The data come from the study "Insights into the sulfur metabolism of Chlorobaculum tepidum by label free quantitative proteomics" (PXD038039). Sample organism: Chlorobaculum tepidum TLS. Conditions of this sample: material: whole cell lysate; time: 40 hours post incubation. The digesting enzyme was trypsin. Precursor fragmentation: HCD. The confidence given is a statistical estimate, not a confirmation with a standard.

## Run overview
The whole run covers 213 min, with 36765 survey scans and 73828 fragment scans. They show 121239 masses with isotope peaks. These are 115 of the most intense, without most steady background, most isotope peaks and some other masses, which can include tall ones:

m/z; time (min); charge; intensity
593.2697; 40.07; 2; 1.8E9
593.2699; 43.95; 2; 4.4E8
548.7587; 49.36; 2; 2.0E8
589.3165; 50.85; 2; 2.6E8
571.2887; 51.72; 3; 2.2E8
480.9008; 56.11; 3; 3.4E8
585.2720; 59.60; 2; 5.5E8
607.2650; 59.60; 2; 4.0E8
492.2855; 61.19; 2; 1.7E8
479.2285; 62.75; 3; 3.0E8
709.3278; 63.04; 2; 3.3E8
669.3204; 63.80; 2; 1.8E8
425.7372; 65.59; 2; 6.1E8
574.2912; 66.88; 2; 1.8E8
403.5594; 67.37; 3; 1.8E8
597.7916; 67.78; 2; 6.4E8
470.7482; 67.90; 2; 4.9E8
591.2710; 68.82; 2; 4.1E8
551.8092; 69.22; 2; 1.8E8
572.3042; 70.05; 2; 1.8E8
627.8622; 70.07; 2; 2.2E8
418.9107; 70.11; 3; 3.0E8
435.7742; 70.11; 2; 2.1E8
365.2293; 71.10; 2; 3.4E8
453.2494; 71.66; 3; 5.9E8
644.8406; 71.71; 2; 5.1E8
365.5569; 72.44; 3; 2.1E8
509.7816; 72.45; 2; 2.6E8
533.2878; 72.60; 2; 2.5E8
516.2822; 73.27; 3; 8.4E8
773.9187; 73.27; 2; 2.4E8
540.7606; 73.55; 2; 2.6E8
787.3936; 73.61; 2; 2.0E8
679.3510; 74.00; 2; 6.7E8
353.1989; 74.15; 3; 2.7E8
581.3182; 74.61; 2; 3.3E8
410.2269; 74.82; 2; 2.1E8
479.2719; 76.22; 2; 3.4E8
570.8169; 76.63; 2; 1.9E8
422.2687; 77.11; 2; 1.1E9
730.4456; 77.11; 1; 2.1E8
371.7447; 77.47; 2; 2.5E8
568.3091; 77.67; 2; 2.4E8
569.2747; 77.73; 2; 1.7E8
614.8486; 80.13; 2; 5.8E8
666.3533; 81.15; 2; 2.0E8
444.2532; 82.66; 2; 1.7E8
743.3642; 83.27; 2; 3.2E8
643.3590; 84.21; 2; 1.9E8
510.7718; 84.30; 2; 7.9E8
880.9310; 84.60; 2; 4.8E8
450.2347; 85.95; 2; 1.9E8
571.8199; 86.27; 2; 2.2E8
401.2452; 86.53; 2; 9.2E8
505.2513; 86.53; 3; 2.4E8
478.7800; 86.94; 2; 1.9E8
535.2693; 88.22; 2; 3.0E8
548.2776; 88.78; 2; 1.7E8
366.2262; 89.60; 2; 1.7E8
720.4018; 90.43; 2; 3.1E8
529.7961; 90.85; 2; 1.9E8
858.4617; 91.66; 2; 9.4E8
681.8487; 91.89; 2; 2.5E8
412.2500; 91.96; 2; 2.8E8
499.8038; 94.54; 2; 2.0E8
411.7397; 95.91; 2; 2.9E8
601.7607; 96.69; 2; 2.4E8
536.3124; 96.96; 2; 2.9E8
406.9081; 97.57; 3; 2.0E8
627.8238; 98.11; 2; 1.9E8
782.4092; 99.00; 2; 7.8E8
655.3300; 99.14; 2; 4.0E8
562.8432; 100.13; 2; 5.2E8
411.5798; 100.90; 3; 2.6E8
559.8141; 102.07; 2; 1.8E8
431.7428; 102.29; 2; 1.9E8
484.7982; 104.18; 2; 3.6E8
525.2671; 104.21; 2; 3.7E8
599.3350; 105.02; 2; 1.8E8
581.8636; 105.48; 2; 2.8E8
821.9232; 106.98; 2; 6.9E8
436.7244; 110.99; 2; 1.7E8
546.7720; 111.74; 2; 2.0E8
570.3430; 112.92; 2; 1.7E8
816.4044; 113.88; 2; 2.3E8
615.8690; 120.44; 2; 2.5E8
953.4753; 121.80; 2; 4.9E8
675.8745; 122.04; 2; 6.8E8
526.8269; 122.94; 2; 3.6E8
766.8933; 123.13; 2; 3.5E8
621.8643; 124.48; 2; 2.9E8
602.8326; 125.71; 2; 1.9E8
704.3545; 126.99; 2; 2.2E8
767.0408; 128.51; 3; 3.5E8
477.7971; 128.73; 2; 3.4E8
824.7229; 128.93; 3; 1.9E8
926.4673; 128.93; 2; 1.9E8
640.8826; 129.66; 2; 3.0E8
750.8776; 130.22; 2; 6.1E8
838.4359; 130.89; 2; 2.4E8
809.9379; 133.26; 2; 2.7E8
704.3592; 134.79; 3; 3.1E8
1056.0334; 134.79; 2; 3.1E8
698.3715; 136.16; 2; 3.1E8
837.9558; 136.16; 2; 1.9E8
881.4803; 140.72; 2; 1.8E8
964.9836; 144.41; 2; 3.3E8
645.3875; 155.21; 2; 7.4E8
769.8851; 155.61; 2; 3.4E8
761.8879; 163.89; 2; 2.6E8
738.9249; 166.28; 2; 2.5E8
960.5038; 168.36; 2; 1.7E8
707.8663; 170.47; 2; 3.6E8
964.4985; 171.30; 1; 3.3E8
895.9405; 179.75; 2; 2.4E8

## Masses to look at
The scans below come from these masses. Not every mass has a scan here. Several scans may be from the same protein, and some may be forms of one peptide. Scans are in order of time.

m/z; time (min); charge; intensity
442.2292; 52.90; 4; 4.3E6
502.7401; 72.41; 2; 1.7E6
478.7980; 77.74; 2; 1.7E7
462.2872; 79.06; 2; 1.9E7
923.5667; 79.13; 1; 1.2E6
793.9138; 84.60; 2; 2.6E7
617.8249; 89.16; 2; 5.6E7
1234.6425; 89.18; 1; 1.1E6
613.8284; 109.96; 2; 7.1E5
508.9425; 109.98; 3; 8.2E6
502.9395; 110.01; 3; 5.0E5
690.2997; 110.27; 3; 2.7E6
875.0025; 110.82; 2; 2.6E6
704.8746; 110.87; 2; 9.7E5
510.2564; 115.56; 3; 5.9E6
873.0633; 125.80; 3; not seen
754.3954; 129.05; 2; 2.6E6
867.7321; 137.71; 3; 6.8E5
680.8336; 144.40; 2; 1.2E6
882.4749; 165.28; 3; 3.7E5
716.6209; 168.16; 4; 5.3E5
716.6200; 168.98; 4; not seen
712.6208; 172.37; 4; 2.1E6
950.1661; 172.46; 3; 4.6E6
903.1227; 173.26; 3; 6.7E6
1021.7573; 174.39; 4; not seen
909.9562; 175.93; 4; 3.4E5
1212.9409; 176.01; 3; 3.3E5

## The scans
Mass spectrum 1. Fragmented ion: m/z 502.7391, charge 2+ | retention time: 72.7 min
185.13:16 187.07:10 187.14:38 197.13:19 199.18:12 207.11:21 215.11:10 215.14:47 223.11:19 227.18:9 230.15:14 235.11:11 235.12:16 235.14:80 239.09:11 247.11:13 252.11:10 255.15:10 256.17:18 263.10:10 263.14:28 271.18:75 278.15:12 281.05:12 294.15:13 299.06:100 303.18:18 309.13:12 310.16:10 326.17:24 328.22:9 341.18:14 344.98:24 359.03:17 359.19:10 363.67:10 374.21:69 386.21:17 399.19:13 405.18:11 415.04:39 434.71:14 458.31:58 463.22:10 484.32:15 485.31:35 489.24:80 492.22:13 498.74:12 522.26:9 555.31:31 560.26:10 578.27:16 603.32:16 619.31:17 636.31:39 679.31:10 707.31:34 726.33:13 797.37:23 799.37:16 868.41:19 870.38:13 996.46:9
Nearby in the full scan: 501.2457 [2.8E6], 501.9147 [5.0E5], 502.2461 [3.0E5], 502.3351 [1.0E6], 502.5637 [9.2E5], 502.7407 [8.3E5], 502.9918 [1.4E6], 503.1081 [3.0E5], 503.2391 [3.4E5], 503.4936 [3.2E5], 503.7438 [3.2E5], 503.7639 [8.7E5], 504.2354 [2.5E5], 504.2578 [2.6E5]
Peptide candidates: no reliable match

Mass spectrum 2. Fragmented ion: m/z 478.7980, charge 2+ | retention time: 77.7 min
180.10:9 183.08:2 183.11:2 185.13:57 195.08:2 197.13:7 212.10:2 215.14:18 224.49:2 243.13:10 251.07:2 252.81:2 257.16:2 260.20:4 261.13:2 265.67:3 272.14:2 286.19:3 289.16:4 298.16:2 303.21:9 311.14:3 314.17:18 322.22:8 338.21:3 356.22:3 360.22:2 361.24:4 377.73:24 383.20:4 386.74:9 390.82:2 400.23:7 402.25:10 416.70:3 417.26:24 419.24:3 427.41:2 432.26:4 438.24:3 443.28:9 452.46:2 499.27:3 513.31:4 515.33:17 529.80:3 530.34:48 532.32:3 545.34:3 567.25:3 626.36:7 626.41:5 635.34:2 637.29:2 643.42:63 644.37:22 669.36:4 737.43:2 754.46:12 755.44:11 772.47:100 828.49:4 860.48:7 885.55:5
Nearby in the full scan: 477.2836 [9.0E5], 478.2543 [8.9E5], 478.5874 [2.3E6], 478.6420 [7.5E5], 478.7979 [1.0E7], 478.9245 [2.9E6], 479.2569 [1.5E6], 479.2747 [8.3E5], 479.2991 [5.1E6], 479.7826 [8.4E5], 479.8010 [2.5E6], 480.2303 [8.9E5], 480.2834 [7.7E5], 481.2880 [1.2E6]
Peptide candidates:
1) ALELLNRK, very strong, 99%
Peak labels: b2 (185.13), int(LE-CO) (215.14), int(LE) (243.13), y4-NH3 2+ (257.16), y4 2+ (265.67), y2-NH3 (286.19), y2 (303.21), b3 (314.17), y5 2+ (322.22), int(LEL-H2O) (338.21), int(LEL) (356.22), y6-H2O 2+ (377.73), y6 2+ (386.74), y3-NH3 (400.23), y3 (417.26), y7 2+ (443.28), y4-NH3 (513.31), y4 (530.34), y5 (643.42), y6-H2O (754.46), y6-NH3 (755.44), y6 (772.47), y7 (885.55)

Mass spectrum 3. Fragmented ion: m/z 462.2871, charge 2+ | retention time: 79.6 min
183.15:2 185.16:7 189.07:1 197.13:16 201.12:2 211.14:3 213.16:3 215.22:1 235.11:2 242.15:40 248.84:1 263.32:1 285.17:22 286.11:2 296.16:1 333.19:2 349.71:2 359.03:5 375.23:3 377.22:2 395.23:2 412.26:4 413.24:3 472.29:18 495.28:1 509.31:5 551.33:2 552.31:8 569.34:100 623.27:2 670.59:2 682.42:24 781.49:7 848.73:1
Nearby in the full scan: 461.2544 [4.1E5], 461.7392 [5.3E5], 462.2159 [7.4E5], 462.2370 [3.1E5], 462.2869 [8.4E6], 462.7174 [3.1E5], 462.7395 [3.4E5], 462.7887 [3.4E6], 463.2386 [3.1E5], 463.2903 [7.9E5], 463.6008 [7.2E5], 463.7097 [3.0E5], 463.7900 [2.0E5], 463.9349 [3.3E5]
Peptide candidates:
1) AAVLPPTVR, very strong, 99%
Peak labels: int(LP-CO) (183.15), int(VL-CO) (185.16), int(TV) (201.12), int(LP) (211.14), int(VL) (213.16), b3 (242.15), y5 2+ (285.17), int(PPT) (296.16), y3 (375.23), int(PPTV) (395.23), y4 (472.29), y5-H2O (551.33), y5-NH3 (552.31), y5 (569.34), y6 (682.42), y7 (781.49)

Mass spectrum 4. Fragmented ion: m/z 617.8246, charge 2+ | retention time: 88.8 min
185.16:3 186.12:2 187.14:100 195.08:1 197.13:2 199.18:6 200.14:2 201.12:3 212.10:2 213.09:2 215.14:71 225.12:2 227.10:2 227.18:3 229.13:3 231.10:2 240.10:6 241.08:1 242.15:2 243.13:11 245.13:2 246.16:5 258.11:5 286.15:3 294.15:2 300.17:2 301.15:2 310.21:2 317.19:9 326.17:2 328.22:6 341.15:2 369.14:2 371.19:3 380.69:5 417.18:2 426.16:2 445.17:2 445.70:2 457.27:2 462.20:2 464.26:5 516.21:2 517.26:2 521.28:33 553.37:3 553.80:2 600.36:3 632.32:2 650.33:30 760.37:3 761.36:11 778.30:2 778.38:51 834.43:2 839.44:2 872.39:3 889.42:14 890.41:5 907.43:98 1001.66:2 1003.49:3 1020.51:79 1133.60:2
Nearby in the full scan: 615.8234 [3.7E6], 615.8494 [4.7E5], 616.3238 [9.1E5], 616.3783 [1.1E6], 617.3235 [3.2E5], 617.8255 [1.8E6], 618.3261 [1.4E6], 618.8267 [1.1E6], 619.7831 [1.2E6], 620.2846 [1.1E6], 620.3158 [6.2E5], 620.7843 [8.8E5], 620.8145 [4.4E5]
Peptide candidates:
1) TLIEQEGFAAR, very strong, 99%
Peak labels: a2 (187.14), b2-H2O (197.13), int(LI-CO) (199.18), b2 (215.14), int(IE-H2O) (225.12), int(LI) (227.18), y2-NH3 (229.13), int(EQ-H2O) (240.10), int(IE) (243.13), y2 (246.16), int(EQ) (258.11), y3-NH3 (300.17), b3-H2O (310.21), y3 (317.19), b3 (328.22), int(IEQ) (371.19), y7-H2O 2+ (380.69), y8-NH3 2+ (445.70), b4 (457.27), int(QEGF) (462.20), y4 (464.26), y5 (521.28), y6-H2O (632.32), y6 (650.33), y7-H2O (760.37), y7-NH3 (761.36), y7 (778.38), y8-H2O (889.42), y8-NH3 (890.41), y8 (907.43), y9-NH3 (1003.49), y9 (1020.51), y10 (1133.60)

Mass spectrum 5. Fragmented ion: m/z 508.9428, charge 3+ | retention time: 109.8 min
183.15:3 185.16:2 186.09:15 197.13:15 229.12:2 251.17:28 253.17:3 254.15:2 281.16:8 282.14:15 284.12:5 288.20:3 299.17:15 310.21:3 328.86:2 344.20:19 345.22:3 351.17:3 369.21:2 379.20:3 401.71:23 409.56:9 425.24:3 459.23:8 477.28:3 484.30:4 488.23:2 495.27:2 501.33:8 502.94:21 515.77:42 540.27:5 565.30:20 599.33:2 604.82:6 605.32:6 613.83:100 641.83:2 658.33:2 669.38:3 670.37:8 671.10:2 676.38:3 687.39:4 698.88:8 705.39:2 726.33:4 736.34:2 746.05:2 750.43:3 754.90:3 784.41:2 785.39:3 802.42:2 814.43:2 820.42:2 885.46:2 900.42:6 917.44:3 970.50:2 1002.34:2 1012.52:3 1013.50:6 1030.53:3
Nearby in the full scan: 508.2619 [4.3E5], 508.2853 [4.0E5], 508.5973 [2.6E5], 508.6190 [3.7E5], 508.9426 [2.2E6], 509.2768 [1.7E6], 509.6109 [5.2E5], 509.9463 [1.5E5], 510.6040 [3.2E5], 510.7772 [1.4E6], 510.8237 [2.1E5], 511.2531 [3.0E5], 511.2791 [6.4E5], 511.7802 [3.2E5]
Peptide candidates:
1) QGLPVLDDADGRLR, very strong, 99%
Peak labels: b2 (186.09), int(PV) (197.13), int(LD) (229.12), y4 2+ (251.17), b3-H2O (281.16), b3-NH3 (282.14), y2 (288.20), b3 (299.17), int(LPV) (310.21), y6 2+ (344.20), b4-NH3 (379.20), y7 2+ (401.71), y11 3+ (409.56), int(PVLD) (425.24), y8 2+ (459.23), b5-H2O (477.28), y4-NH3 (484.30), y4 (501.33), parent-H2O 3+ (502.94), y9 2+ (515.77), int(PVLDD) (540.27), y10 2+ (565.30), y5-NH3 (599.33), y11-H2O 2+ (604.82), y11-NH3 2+ (605.32), y11 2+ (613.83), y6-H2O (669.38), y12 2+ (670.37), y6 (687.39), y13 2+ (698.88), b7-H2O (705.39), y7-H2O (784.41), y7-NH3 (785.39), y7 (802.42), b8-H2O (820.42), y8-NH3 (900.42), y8 (917.44), y9-H2O (1012.52), y9-NH3 (1013.50), y9 (1030.53)
Another precursor seems to contribute: KLPADIAGVVAHGM(ox)K, 3+, precursor 508.29. Ions: y3 (351.17), y4 (488.23), y6 (658.33), y8 (814.43), y9 (885.46)

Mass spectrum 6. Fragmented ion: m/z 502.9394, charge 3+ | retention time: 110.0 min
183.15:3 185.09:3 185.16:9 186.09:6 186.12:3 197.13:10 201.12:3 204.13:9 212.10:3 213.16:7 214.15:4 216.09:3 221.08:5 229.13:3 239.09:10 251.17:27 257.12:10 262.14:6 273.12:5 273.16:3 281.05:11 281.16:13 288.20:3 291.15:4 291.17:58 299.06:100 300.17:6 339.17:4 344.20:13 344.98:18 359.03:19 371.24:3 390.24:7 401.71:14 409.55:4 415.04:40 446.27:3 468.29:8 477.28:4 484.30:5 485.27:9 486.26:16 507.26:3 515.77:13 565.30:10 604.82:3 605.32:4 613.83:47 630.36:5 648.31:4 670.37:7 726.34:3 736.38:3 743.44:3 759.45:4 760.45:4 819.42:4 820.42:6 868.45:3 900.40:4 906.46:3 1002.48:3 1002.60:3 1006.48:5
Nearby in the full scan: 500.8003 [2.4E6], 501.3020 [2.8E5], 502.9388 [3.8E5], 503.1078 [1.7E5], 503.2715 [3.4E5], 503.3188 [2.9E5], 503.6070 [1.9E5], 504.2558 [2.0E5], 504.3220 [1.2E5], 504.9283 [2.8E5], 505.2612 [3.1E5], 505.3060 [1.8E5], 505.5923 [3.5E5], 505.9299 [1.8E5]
Peptide candidates: unknown

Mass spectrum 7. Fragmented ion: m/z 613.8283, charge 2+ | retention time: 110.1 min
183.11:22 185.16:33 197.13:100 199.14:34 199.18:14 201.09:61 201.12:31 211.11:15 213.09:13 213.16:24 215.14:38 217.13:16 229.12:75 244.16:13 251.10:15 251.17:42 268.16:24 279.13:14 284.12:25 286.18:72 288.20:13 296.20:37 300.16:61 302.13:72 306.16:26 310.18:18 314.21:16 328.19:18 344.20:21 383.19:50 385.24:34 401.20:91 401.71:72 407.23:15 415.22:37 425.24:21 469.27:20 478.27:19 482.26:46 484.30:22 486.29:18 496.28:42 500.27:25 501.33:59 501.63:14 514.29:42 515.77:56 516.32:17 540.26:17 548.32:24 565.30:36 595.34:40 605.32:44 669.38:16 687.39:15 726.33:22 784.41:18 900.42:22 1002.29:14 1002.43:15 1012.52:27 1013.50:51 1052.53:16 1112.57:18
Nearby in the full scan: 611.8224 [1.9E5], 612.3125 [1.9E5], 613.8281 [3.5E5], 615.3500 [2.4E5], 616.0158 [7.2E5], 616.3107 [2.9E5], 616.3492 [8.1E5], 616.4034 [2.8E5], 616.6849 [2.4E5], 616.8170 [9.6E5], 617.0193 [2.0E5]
Against scan 5, the neutral mass is about 298.16 Da lighter. The two peak together, so the shorter may have broken off the longer in the ion source. The peaks in common include that scan's y2, y4, y6, y6 2+, y7 2+, y9 2+ and y10 2+.
Peptide candidates:
1) PVLDDADGRLR, very strong, 99%
Peak labels: b2 (197.13), y2 (288.20), int(VLD) (328.19), y6 2+ (344.20), y7 2+ (401.71), b4 (425.24), y4-NH3 (484.30), y4 (501.33), y9 2+ (515.77), b5 (540.26), y10 2+ (565.30), parent-NH3 2+ (605.32), y6-H2O (669.38), y6 (687.39), b7 (726.33), y7-H2O (784.41), y8-NH3 (900.42), y9-H2O (1012.52), y9-NH3 (1013.50), b10 (1052.53), y10-NH3 (1112.57)

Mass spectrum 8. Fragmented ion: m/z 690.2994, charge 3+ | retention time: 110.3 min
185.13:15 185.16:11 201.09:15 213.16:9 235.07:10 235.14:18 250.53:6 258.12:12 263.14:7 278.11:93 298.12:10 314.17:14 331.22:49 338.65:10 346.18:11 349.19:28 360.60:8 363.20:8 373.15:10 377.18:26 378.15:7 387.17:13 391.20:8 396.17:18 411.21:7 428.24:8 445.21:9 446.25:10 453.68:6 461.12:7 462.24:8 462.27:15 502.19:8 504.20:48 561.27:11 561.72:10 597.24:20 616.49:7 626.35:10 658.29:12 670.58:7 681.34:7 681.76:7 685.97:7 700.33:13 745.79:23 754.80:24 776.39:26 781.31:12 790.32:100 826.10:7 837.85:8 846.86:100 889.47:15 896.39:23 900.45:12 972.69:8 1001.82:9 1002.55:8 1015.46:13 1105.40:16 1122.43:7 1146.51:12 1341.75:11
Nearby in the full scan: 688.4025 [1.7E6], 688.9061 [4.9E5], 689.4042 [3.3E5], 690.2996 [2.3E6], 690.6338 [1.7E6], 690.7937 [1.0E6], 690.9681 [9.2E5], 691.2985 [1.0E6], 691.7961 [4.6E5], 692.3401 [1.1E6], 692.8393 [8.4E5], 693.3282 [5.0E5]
Peptide candidates:
1) GGYVLAEWADTDDDDDRR, very strong, 99%
Peak labels: int(LA) (185.13), int(VL-CO) (185.16), int(AE) (201.09), int(VL) (213.16), int(YV-CO) (235.14), int(WA) (258.12), int(YV) (263.14), b3 (278.11), int(LAE) (314.17), y2 (331.22), y5 2+ (338.65), a4 (349.19), int(WAD) (373.15), b4 (377.18), y6-H2O 2+ (387.17), y6 2+ (396.17), y3-H2O (428.24), y3 (446.25), y7 2+ (453.68), int(DDDD) (461.12), int(EWAD) (502.19), y8 2+ (504.20), y4 (561.27), y9 2+ (561.72), y10 2+ (597.24), y5-H2O (658.29), y11-NH3 2+ (681.76), y12-H2O 2+ (745.79), y12 2+ (754.80), y13-H2O 2+ (781.31), y13 2+ (790.32), y14-H2O 2+ (837.85), y14 2+ (846.86), y15 2+ (896.39), y9-NH3 (1105.40), y9 (1122.43)

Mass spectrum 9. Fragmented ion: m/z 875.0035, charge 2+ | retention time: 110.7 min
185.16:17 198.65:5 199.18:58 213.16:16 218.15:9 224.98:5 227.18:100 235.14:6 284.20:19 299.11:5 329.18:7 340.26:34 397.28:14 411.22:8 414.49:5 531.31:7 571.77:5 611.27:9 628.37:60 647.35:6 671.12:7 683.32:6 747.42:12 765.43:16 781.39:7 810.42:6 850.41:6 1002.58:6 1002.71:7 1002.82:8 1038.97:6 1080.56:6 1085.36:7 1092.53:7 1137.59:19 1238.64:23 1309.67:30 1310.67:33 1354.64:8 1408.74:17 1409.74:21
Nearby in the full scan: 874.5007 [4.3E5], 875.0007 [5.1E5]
Peptide candidates:
1) IIIVATGSEVHPALEAK at M+1, very strong, 99%
Peak labels: int(IV-CO) (185.16), a2 (199.18), int(IV) (213.16), y2 (218.15), b2 (227.18), int(IVA) (284.20), y3-H2O (329.18), b3 (340.26), int(IIVA) (397.28), int(PALE) (411.22), y5 (531.31), y6 (628.37), y7-H2O (747.42), y7 (765.43), y10 (1080.56), y11 (1137.59), y12 (1238.64), y13 (1309.67), y13 isotope (1310.67), y14 (1408.74), y14 isotope (1409.74)

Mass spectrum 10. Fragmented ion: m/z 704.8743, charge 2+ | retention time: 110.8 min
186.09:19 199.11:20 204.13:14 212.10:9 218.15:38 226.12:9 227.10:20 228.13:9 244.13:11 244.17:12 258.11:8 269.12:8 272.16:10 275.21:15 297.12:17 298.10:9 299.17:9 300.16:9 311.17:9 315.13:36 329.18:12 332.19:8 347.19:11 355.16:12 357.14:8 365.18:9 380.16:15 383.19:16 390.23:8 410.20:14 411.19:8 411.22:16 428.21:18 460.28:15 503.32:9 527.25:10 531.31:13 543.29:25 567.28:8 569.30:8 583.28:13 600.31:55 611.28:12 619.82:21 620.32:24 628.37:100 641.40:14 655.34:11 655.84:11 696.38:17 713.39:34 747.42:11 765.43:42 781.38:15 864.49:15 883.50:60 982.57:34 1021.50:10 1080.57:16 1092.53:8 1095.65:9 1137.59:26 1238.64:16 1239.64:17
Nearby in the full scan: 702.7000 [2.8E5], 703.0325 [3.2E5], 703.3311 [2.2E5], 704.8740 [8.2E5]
Peptide candidates:
1) VATGSEVHPALEAK, very strong, 99%
Peak labels: y2 (218.15), a3 (244.17), b3 (272.16), b4-H2O (311.17), b4 (329.18), y3 (347.19), int(PALE) (411.22), y4 (460.28), b6-H2O (527.25), y5 (531.31), y11 2+ (569.30), y12 2+ (619.82), y12 2+ isotope (620.32), y6 (628.37), y13 2+ (655.34), y13 2+ isotope (655.84), y7-H2O (747.42), y7 (765.43), b8 (781.38), y8 (864.49), y10 (1080.57), y11 (1137.59), y12 (1238.64), y12 isotope (1239.64)

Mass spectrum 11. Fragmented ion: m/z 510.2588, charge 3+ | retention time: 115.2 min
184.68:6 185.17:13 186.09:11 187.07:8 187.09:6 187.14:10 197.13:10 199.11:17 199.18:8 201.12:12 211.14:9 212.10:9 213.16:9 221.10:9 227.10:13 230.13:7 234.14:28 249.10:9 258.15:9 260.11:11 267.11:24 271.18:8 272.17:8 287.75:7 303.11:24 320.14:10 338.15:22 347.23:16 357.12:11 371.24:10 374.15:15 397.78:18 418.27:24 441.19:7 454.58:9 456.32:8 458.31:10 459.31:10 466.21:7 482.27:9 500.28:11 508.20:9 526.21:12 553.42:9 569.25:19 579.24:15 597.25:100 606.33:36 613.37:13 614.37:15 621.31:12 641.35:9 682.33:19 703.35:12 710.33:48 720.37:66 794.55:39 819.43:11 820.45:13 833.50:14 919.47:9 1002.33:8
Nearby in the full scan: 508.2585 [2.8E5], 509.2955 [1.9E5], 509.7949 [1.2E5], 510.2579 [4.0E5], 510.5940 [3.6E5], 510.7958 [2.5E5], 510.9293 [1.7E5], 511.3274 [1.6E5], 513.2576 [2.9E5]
Peptide candidates:
1) EHAMGALVNGMALSK, very strong, 99%
Peak labels: int(LV-CO) (185.17), y4-NH3 2+ (201.12), int(LV) (213.16), y2 (234.14), b2-H2O (249.10), int(AMG) (260.11), b2 (267.11), int(NGM) (303.11), b3-H2O (320.14), b3 (338.15), y3 (347.23), int(NGMA) (374.15), y4 (418.27), b5-H2O (508.20), b5 (526.21), a6 (569.25), b6-H2O (579.24), b6 (597.25), y6 (606.33), a7 (682.33), y7-NH3 (703.35), b7 (710.33), y7 (720.37), y8 (819.43)

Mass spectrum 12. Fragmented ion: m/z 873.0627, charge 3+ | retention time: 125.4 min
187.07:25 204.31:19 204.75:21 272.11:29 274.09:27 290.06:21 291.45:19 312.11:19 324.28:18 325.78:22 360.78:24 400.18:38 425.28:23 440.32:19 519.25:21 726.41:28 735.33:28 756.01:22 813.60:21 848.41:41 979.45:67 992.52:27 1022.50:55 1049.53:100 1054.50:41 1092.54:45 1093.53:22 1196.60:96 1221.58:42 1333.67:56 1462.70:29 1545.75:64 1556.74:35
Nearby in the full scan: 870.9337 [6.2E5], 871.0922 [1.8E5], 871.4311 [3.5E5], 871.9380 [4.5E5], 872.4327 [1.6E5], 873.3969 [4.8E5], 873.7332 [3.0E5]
Peptide candidates:
1) FGM(ox)SAPSSQVM(ox)EHFGFTAENIAAR, strong, 90%
Peak labels: int(PSSQ) (400.18), y9 (992.52), y19-CH4SO 2+ (1022.50), y10 (1049.53), y19 2+ (1054.50), y11 (1196.60), y12 (1333.67), y13 (1462.70), y14-CH4SO (1545.75)

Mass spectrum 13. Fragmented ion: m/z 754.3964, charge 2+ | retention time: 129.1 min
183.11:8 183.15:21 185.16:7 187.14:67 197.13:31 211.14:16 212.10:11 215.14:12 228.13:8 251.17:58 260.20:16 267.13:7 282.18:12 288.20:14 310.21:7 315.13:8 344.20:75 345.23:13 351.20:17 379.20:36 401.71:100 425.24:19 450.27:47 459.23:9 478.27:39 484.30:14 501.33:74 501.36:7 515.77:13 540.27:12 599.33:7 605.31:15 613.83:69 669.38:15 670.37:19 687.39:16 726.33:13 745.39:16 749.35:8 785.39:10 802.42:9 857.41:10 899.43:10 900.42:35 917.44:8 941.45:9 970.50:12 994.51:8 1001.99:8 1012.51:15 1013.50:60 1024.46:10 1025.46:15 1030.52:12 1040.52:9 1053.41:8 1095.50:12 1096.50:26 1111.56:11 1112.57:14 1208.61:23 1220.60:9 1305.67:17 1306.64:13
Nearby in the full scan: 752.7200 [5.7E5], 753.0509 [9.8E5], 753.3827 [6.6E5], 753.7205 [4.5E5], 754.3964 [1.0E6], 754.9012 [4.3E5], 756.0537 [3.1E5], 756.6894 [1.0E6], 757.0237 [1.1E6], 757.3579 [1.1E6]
Against scan 5, this peptide measures about 17.03 Da lighter. Recurring here: that scan's y7, y7 2+, y8, y8 2+, y9, y9 2+, y11 2+ and y12 2+.
Peptide candidates:
1) (pyro)-QGLPVLDDADGRLR, very strong, 99%
Peak labels: int(LP-CO) (183.15), int(PV) (197.13), int(LP) (211.14), y2 (288.20), int(LPV) (310.21), a4 (351.20), b4 (379.20), y7 2+ (401.71), int(PVLD) (425.24), a5 (450.27), y8 2+ (459.23), b5 (478.27), y4-NH3 (484.30), y4 (501.33), y9 2+ (515.77), int(PVLDD) (540.27), y5-NH3 (599.33), y11-NH3 2+ (605.31), y11 2+ (613.83), y6-H2O (669.38), y12 2+ (670.37), y6 (687.39), parent-H2O 2+ (745.39), y7-NH3 (785.39), y7 (802.42), y8-H2O (899.43), y8-NH3 (900.42), y8 (917.44), y9-H2O (1012.51), y9-NH3 (1013.50), y9 (1030.52), y10-NH3 (1112.57), b12 (1220.60)

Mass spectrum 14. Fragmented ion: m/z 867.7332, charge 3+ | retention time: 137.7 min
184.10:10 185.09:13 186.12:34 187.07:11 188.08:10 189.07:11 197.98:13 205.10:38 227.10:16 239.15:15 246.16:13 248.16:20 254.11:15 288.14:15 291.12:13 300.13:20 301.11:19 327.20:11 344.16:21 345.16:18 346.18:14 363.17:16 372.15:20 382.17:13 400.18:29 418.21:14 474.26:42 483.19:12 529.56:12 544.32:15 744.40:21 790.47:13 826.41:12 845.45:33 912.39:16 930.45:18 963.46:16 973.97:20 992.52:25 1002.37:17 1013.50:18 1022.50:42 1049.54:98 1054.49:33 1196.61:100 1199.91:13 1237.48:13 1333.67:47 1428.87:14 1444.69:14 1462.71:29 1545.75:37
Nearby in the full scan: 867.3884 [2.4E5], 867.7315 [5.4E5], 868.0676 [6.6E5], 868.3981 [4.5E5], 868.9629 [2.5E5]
Relative to scan 12, this peptide measures about 15.99 Da lighter. Shared peaks include scan 12's y9, y10, y11, y12, y13 and y19 2+.
Peptide candidates:
1) FGMSAPSSQVM(ox)EHFGFTAENIAAR, strong, 85%
Peak labels: b2 (205.10), y2 (246.16), int(PSSQ) (400.18), y5 (544.32), y7 (744.40), y8 (845.45), y9 (992.52), y19-CH4SO 2+ (1022.50), y10 (1049.54), y19 2+ (1054.49), y11 (1196.61), y12 (1333.67), y13-H2O (1444.69), y13 (1462.71), y14-CH4SO (1545.75)

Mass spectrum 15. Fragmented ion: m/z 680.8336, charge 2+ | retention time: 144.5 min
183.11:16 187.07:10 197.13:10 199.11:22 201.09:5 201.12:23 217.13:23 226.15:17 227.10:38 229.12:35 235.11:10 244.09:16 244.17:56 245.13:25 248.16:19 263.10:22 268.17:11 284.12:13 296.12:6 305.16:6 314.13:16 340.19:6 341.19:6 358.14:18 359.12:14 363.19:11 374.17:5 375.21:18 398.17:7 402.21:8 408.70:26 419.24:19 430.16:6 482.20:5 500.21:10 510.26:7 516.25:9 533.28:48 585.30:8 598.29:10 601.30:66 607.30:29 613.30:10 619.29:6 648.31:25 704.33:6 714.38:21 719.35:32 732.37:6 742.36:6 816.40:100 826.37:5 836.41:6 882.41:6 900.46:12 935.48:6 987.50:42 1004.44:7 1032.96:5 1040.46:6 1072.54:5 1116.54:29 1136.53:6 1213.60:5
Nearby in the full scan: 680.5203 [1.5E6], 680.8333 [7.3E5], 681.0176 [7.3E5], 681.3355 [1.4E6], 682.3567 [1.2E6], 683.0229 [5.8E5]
Peptide candidates:
1) FPESWLPEMPK, very strong, 99%
Peak labels: a2 (217.13), y2-H2O (226.15), y2 (244.17), b2 (245.13), int(PES-H2O) (296.12), int(PES) (314.13), int(LPE) (340.19), int(PEM) (358.14), b3 (374.17), y3 (375.21), int(PESW) (500.21), y10-H2O 2+ (598.29), y5 (601.30), y10 2+ (607.30), int(PESWL) (613.30), y6 (714.38), b6-H2O (742.36), y7 (900.46), y8 (987.50), y9 (1116.54), y10 (1213.60)

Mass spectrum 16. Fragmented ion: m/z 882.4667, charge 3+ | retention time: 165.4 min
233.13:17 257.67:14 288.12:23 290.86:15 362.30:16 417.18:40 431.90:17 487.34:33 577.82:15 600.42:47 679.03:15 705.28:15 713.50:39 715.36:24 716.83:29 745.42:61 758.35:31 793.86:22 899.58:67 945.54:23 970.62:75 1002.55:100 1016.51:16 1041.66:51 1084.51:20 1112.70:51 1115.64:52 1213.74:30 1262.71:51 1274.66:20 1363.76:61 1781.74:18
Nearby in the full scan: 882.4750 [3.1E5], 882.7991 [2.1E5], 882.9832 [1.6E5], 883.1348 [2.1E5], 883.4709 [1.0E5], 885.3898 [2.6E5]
Peptide candidates:
1) PGFDVYRPADANETAAAWLLALKR, strong, 90%
Peak labels: b4 (417.18), y4 (487.34), y5 (600.42), y6 (713.50), b13 2+ (716.83), b14-H2O 2+ (758.35), b15-H2O 2+ (793.86), y7 (899.58), y8 (970.62), y9 (1041.66), y10 (1112.70), y11 (1213.74), y23 2+ (1274.66)

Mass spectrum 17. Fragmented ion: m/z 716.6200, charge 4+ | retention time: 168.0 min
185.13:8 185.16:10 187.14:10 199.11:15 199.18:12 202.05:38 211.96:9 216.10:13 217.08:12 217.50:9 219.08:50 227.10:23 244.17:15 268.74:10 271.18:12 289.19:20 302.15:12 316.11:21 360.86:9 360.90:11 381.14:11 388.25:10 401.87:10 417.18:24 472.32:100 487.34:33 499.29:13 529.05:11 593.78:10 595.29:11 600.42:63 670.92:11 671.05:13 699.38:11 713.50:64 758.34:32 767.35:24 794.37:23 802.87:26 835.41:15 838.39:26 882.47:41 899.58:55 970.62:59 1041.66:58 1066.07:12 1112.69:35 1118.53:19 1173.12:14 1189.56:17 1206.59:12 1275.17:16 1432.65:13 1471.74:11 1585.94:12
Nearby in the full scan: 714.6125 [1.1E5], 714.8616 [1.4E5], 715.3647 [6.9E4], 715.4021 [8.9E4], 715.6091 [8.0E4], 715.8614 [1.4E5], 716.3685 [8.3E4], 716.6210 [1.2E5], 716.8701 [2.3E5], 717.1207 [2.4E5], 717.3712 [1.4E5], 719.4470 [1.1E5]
Compared with scan 16, the neutral mass is about 218.07 Da heavier. Shared peaks include scan 16's y4, y5, y6, y7, y8, y9 and y10.
Peptide candidates:
1) AM(ox)PGFDVYRPADANETAAAWLLALKR, strong, 90%
Peak labels: b2 (219.08), int(PGF) (302.15), int(PGFD) (417.18), y4 (487.34), y5 (600.42), y6 (713.50), y24 3+ (882.47), y7 (899.58), y8 (970.62), y9 (1041.66), y10 (1112.69)

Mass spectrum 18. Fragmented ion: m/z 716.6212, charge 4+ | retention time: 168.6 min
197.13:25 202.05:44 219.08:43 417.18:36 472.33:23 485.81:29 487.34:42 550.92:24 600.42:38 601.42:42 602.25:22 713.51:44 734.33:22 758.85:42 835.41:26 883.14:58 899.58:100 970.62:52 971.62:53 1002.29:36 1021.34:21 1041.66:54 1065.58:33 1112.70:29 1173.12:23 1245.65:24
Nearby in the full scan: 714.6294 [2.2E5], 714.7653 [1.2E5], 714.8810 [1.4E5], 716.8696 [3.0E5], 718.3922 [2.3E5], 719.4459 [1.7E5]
The same precursor as scan 17. Recurring here: scan 17's b2, y4, y5, y6, y7, y8, y9 and y10.
Peptide candidates:
1) AM(ox)PGFDVYRPADANETAAAWLLALKR, strong, 90%
Peak labels: b2 (219.08), int(PGFD) (417.18), y8 2+ (485.81), y4 (487.34), y5 (600.42), y6 (713.51), y7 (899.58), y8 (970.62), y8 isotope (971.62), y9 (1041.66), y19 2+ (1065.58), y10 (1112.70)

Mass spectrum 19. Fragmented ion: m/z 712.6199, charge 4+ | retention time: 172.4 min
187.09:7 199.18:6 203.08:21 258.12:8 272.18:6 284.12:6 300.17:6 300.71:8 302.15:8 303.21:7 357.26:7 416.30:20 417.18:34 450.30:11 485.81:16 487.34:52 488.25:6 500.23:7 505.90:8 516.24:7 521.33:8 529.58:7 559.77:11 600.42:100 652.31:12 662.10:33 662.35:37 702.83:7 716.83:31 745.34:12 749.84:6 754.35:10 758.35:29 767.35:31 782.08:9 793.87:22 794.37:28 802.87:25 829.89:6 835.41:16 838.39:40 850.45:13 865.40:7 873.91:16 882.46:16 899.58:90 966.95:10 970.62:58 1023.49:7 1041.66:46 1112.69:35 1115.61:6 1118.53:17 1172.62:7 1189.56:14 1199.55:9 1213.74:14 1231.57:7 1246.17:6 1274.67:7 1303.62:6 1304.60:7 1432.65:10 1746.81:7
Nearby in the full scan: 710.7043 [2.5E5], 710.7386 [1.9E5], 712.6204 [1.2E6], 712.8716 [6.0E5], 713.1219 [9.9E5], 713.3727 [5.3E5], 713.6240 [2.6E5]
Relative to scan 17, the neutral mass is about 16.00 Da lighter. The peaks in common include that scan's y4, y5, y7, y8, y9, y10 and y24 3+. Shifted by that mass: that scan's b2 to 203.08.
Peptide candidates:
1) AMPGFDVYRPADANETAAAWLLALKR, very strong, 99%
Peak labels: b2 (203.08), int(AW) (258.12), int(WL-CO) (272.18), int(PAD) (284.12), int(WL) (300.17), y5 2+ (300.71), int(PGF) (302.15), y2 (303.21), y6 2+ (357.26), y3 (416.30), int(PGFD) (417.18), y7 2+ (450.30), y8 2+ (485.81), y4 (487.34), int(PGFDV) (516.24), y9 2+ (521.33), y5 (600.42), y24 4+ (662.10), y24 4+ isotope (662.35), y21 3+ (782.08), y24 3+ (882.46), y7 (899.58), y8 (970.62), y9 (1041.66), y10 (1112.69), y21 2+ (1172.62), y11 (1213.74), y23 2+ (1274.67)

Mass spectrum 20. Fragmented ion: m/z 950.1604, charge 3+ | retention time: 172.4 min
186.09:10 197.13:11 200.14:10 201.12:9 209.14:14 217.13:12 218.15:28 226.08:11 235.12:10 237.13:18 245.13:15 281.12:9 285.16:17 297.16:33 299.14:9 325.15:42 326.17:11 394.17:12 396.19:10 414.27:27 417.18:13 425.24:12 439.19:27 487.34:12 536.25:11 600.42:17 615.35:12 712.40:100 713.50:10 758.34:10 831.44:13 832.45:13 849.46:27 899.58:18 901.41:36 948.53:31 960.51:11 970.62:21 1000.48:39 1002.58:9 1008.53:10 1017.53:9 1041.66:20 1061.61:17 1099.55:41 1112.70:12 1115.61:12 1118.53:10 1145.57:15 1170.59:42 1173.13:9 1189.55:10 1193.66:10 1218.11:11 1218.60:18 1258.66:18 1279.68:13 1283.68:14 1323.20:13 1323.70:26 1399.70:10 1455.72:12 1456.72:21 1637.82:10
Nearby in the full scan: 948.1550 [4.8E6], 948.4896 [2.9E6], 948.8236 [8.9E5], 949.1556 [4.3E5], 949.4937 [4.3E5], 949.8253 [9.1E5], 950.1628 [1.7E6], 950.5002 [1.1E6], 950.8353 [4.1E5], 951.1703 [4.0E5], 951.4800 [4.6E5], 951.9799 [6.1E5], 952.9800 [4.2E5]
Peptide candidates:
1) AMPGFDVYRPADANETAAAWLLALKR at M+1, moderate, 70%
2) AMPGFDVYRPADAN(deam)ETAAAWLLALKR, very weak, 15%
The 1 Da shift has two readings: isotope or deamidation.
Peak labels (first sequence): y3-NH3 2+ (200.14), y4 (487.34), y5 (600.42), y6 (713.50), y7 (899.58), y8 (970.62), y9 (1041.66), y10 (1112.70), y24 2+ (1323.20), y24 2+ isotope (1323.70)

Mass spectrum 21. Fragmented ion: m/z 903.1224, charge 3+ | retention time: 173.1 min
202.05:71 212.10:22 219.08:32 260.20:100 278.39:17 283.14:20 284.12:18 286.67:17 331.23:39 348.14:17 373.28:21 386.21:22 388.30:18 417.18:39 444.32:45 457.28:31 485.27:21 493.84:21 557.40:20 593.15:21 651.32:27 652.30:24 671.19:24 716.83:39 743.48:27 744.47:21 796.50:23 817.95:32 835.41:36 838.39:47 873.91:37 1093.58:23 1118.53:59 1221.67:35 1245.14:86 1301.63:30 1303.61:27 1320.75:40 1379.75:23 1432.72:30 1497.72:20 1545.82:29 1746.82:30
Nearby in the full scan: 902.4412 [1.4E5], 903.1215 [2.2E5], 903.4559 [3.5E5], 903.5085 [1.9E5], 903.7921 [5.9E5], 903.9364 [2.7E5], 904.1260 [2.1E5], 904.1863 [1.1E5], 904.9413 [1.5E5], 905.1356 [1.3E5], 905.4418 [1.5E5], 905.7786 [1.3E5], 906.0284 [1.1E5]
Against scan 17, this peptide measures about 156.11 Da lighter. Shared peaks include that scan's b2. Shifted by that mass: scan 17's y4 to 331.23 (y3 here), y5 to 444.32 (y4 here), y6 to 557.40 (y5 here), y7 to 743.48 (y6 here).
Peptide candidates:
1) AM(ox)PGFDVYRPADANETAAAWLLALK, strong, 90%
Peak labels: b2 (219.08), y2 (260.20), int(PAD) (284.12), y3 (331.23), int(PGFD) (417.18), y4 (444.32), y5 (557.40), y6 (743.48), y23 2+ (1245.14)

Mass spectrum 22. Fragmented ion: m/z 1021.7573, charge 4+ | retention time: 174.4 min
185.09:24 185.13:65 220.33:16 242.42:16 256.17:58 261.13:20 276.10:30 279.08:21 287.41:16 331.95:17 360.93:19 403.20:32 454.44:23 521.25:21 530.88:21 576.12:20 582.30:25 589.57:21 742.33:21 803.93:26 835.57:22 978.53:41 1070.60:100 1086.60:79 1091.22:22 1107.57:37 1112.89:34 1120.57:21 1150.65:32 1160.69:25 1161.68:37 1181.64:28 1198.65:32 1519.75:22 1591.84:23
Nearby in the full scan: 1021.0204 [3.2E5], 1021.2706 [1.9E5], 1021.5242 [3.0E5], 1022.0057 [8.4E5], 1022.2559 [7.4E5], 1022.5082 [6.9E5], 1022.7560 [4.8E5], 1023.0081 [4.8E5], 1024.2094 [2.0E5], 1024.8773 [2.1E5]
Peptide candidates:
1) IAAM(ox)MQSPSIFIFTHDSIGLGEDGPTHQPIEQLAM(ox)LR, very weak, 35%
2) IAAM(ox)M(ox)QSPSIFIFTHDSIGLGEDGPTHQPIEQLAMLR, very weak, 15%
3) IAAMM(ox)QSPSIFIFTHDSIGLGEDGPTHQPIEQLAM(ox)LR, very weak, 10%
The doubt is over which residue is modified.
Peak labels (first sequence): b2 (185.13), b3 (256.17), b4 (403.20), y14 2+ (803.93), y9 (1086.60), y10-CH4SO (1150.65), y27 2+ (1519.75)

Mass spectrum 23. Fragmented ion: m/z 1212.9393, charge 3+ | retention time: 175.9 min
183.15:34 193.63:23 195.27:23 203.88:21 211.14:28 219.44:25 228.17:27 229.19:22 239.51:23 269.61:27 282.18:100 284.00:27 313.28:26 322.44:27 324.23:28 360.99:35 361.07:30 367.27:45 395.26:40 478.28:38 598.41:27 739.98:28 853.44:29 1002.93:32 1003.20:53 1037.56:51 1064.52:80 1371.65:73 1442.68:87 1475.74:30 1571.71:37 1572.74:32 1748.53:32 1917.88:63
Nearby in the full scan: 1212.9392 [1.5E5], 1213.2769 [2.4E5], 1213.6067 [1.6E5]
Peptide candidates:
1) APLLAGGSADLAPSNGTLIGAAFEAGSYGGSTFHFGVR, strong, 90%
Peak labels: int(PL-CO) (183.15), int(PL) (211.14), b3 (282.18), int(PLL) (324.23), a4 (367.27), b4 (395.26), y4 (478.28), b10 (853.44), b12 (1037.56), y10 (1064.52), y13 (1371.65), y14 (1442.68), b17-H2O (1475.74), y15 (1571.71), y19 (1917.88)

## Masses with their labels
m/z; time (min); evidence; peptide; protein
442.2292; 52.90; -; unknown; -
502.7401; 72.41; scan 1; unknown; -
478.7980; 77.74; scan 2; ALELLNRK; tkt
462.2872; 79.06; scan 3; AAVLPPTVR; tkt
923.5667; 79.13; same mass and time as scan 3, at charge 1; AAVLPPTVR; tkt
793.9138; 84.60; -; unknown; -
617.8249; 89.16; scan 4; TLIEQEGFAAR; tkt
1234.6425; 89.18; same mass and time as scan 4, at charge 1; TLIEQEGFAAR; tkt
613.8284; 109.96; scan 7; PVLDDADGRLR; tkt
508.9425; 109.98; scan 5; QGLPVLDDADGRLR; tkt
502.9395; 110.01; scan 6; unknown; -
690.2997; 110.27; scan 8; GGYVLAEWADTDDDDDRR; tkt
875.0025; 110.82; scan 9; IIIVATGSEVHPALEAK at M+1; tkt
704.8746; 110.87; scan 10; VATGSEVHPALEAK; tkt
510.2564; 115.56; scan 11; EHAMGALVNGMALSK; tkt
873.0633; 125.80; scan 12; FGM(ox)SAPSSQVM(ox)EHFGFTAENIAAR; tkt
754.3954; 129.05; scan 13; (pyro)-QGLPVLDDADGRLR; tkt
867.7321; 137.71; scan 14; FGMSAPSSQVM(ox)EHFGFTAENIAAR; tkt
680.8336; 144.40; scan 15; FPESWLPEMPK; tkt
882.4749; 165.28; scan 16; PGFDVYRPADANETAAAWLLALKR; tkt
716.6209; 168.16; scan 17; AM(ox)PGFDVYRPADANETAAAWLLALKR; tkt
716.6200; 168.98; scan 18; AM(ox)PGFDVYRPADANETAAAWLLALKR; tkt
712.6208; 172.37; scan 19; AMPGFDVYRPADANETAAAWLLALKR; tkt
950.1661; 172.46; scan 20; AMPGFDVYRPADANETAAAWLLALKR at M+1 (uncertain); tkt
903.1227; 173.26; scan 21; AM(ox)PGFDVYRPADANETAAAWLLALK; tkt
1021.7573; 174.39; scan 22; IAAM(ox)MQSPSIFIFTHDSIGLGEDGPTHQPIEQLAM(ox)LR (only a guess); tkt, if the peptide is right
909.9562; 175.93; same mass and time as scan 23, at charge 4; APLLAGGSADLAPSNGTLIGAAFEAGSYGGSTFHFGVR; tkt
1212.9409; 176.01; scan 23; APLLAGGSADLAPSNGTLIGAAFEAGSYGGSTFHFGVR; tkt

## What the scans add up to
- Scans 2, 3, 4, 5, 7, 8, 9, 10, 11, 12, 13, 14, 15, 16, 17, 18, 19, 20, 21 and 23: 15 peptides of Transketolase (tkt, Q8KBB9). These scans cover residues 356-366, 390-442, 501-526, 537-550, 556-601, 620-628 and 657-688 of its 688 residues. Scan 22 may belong here too.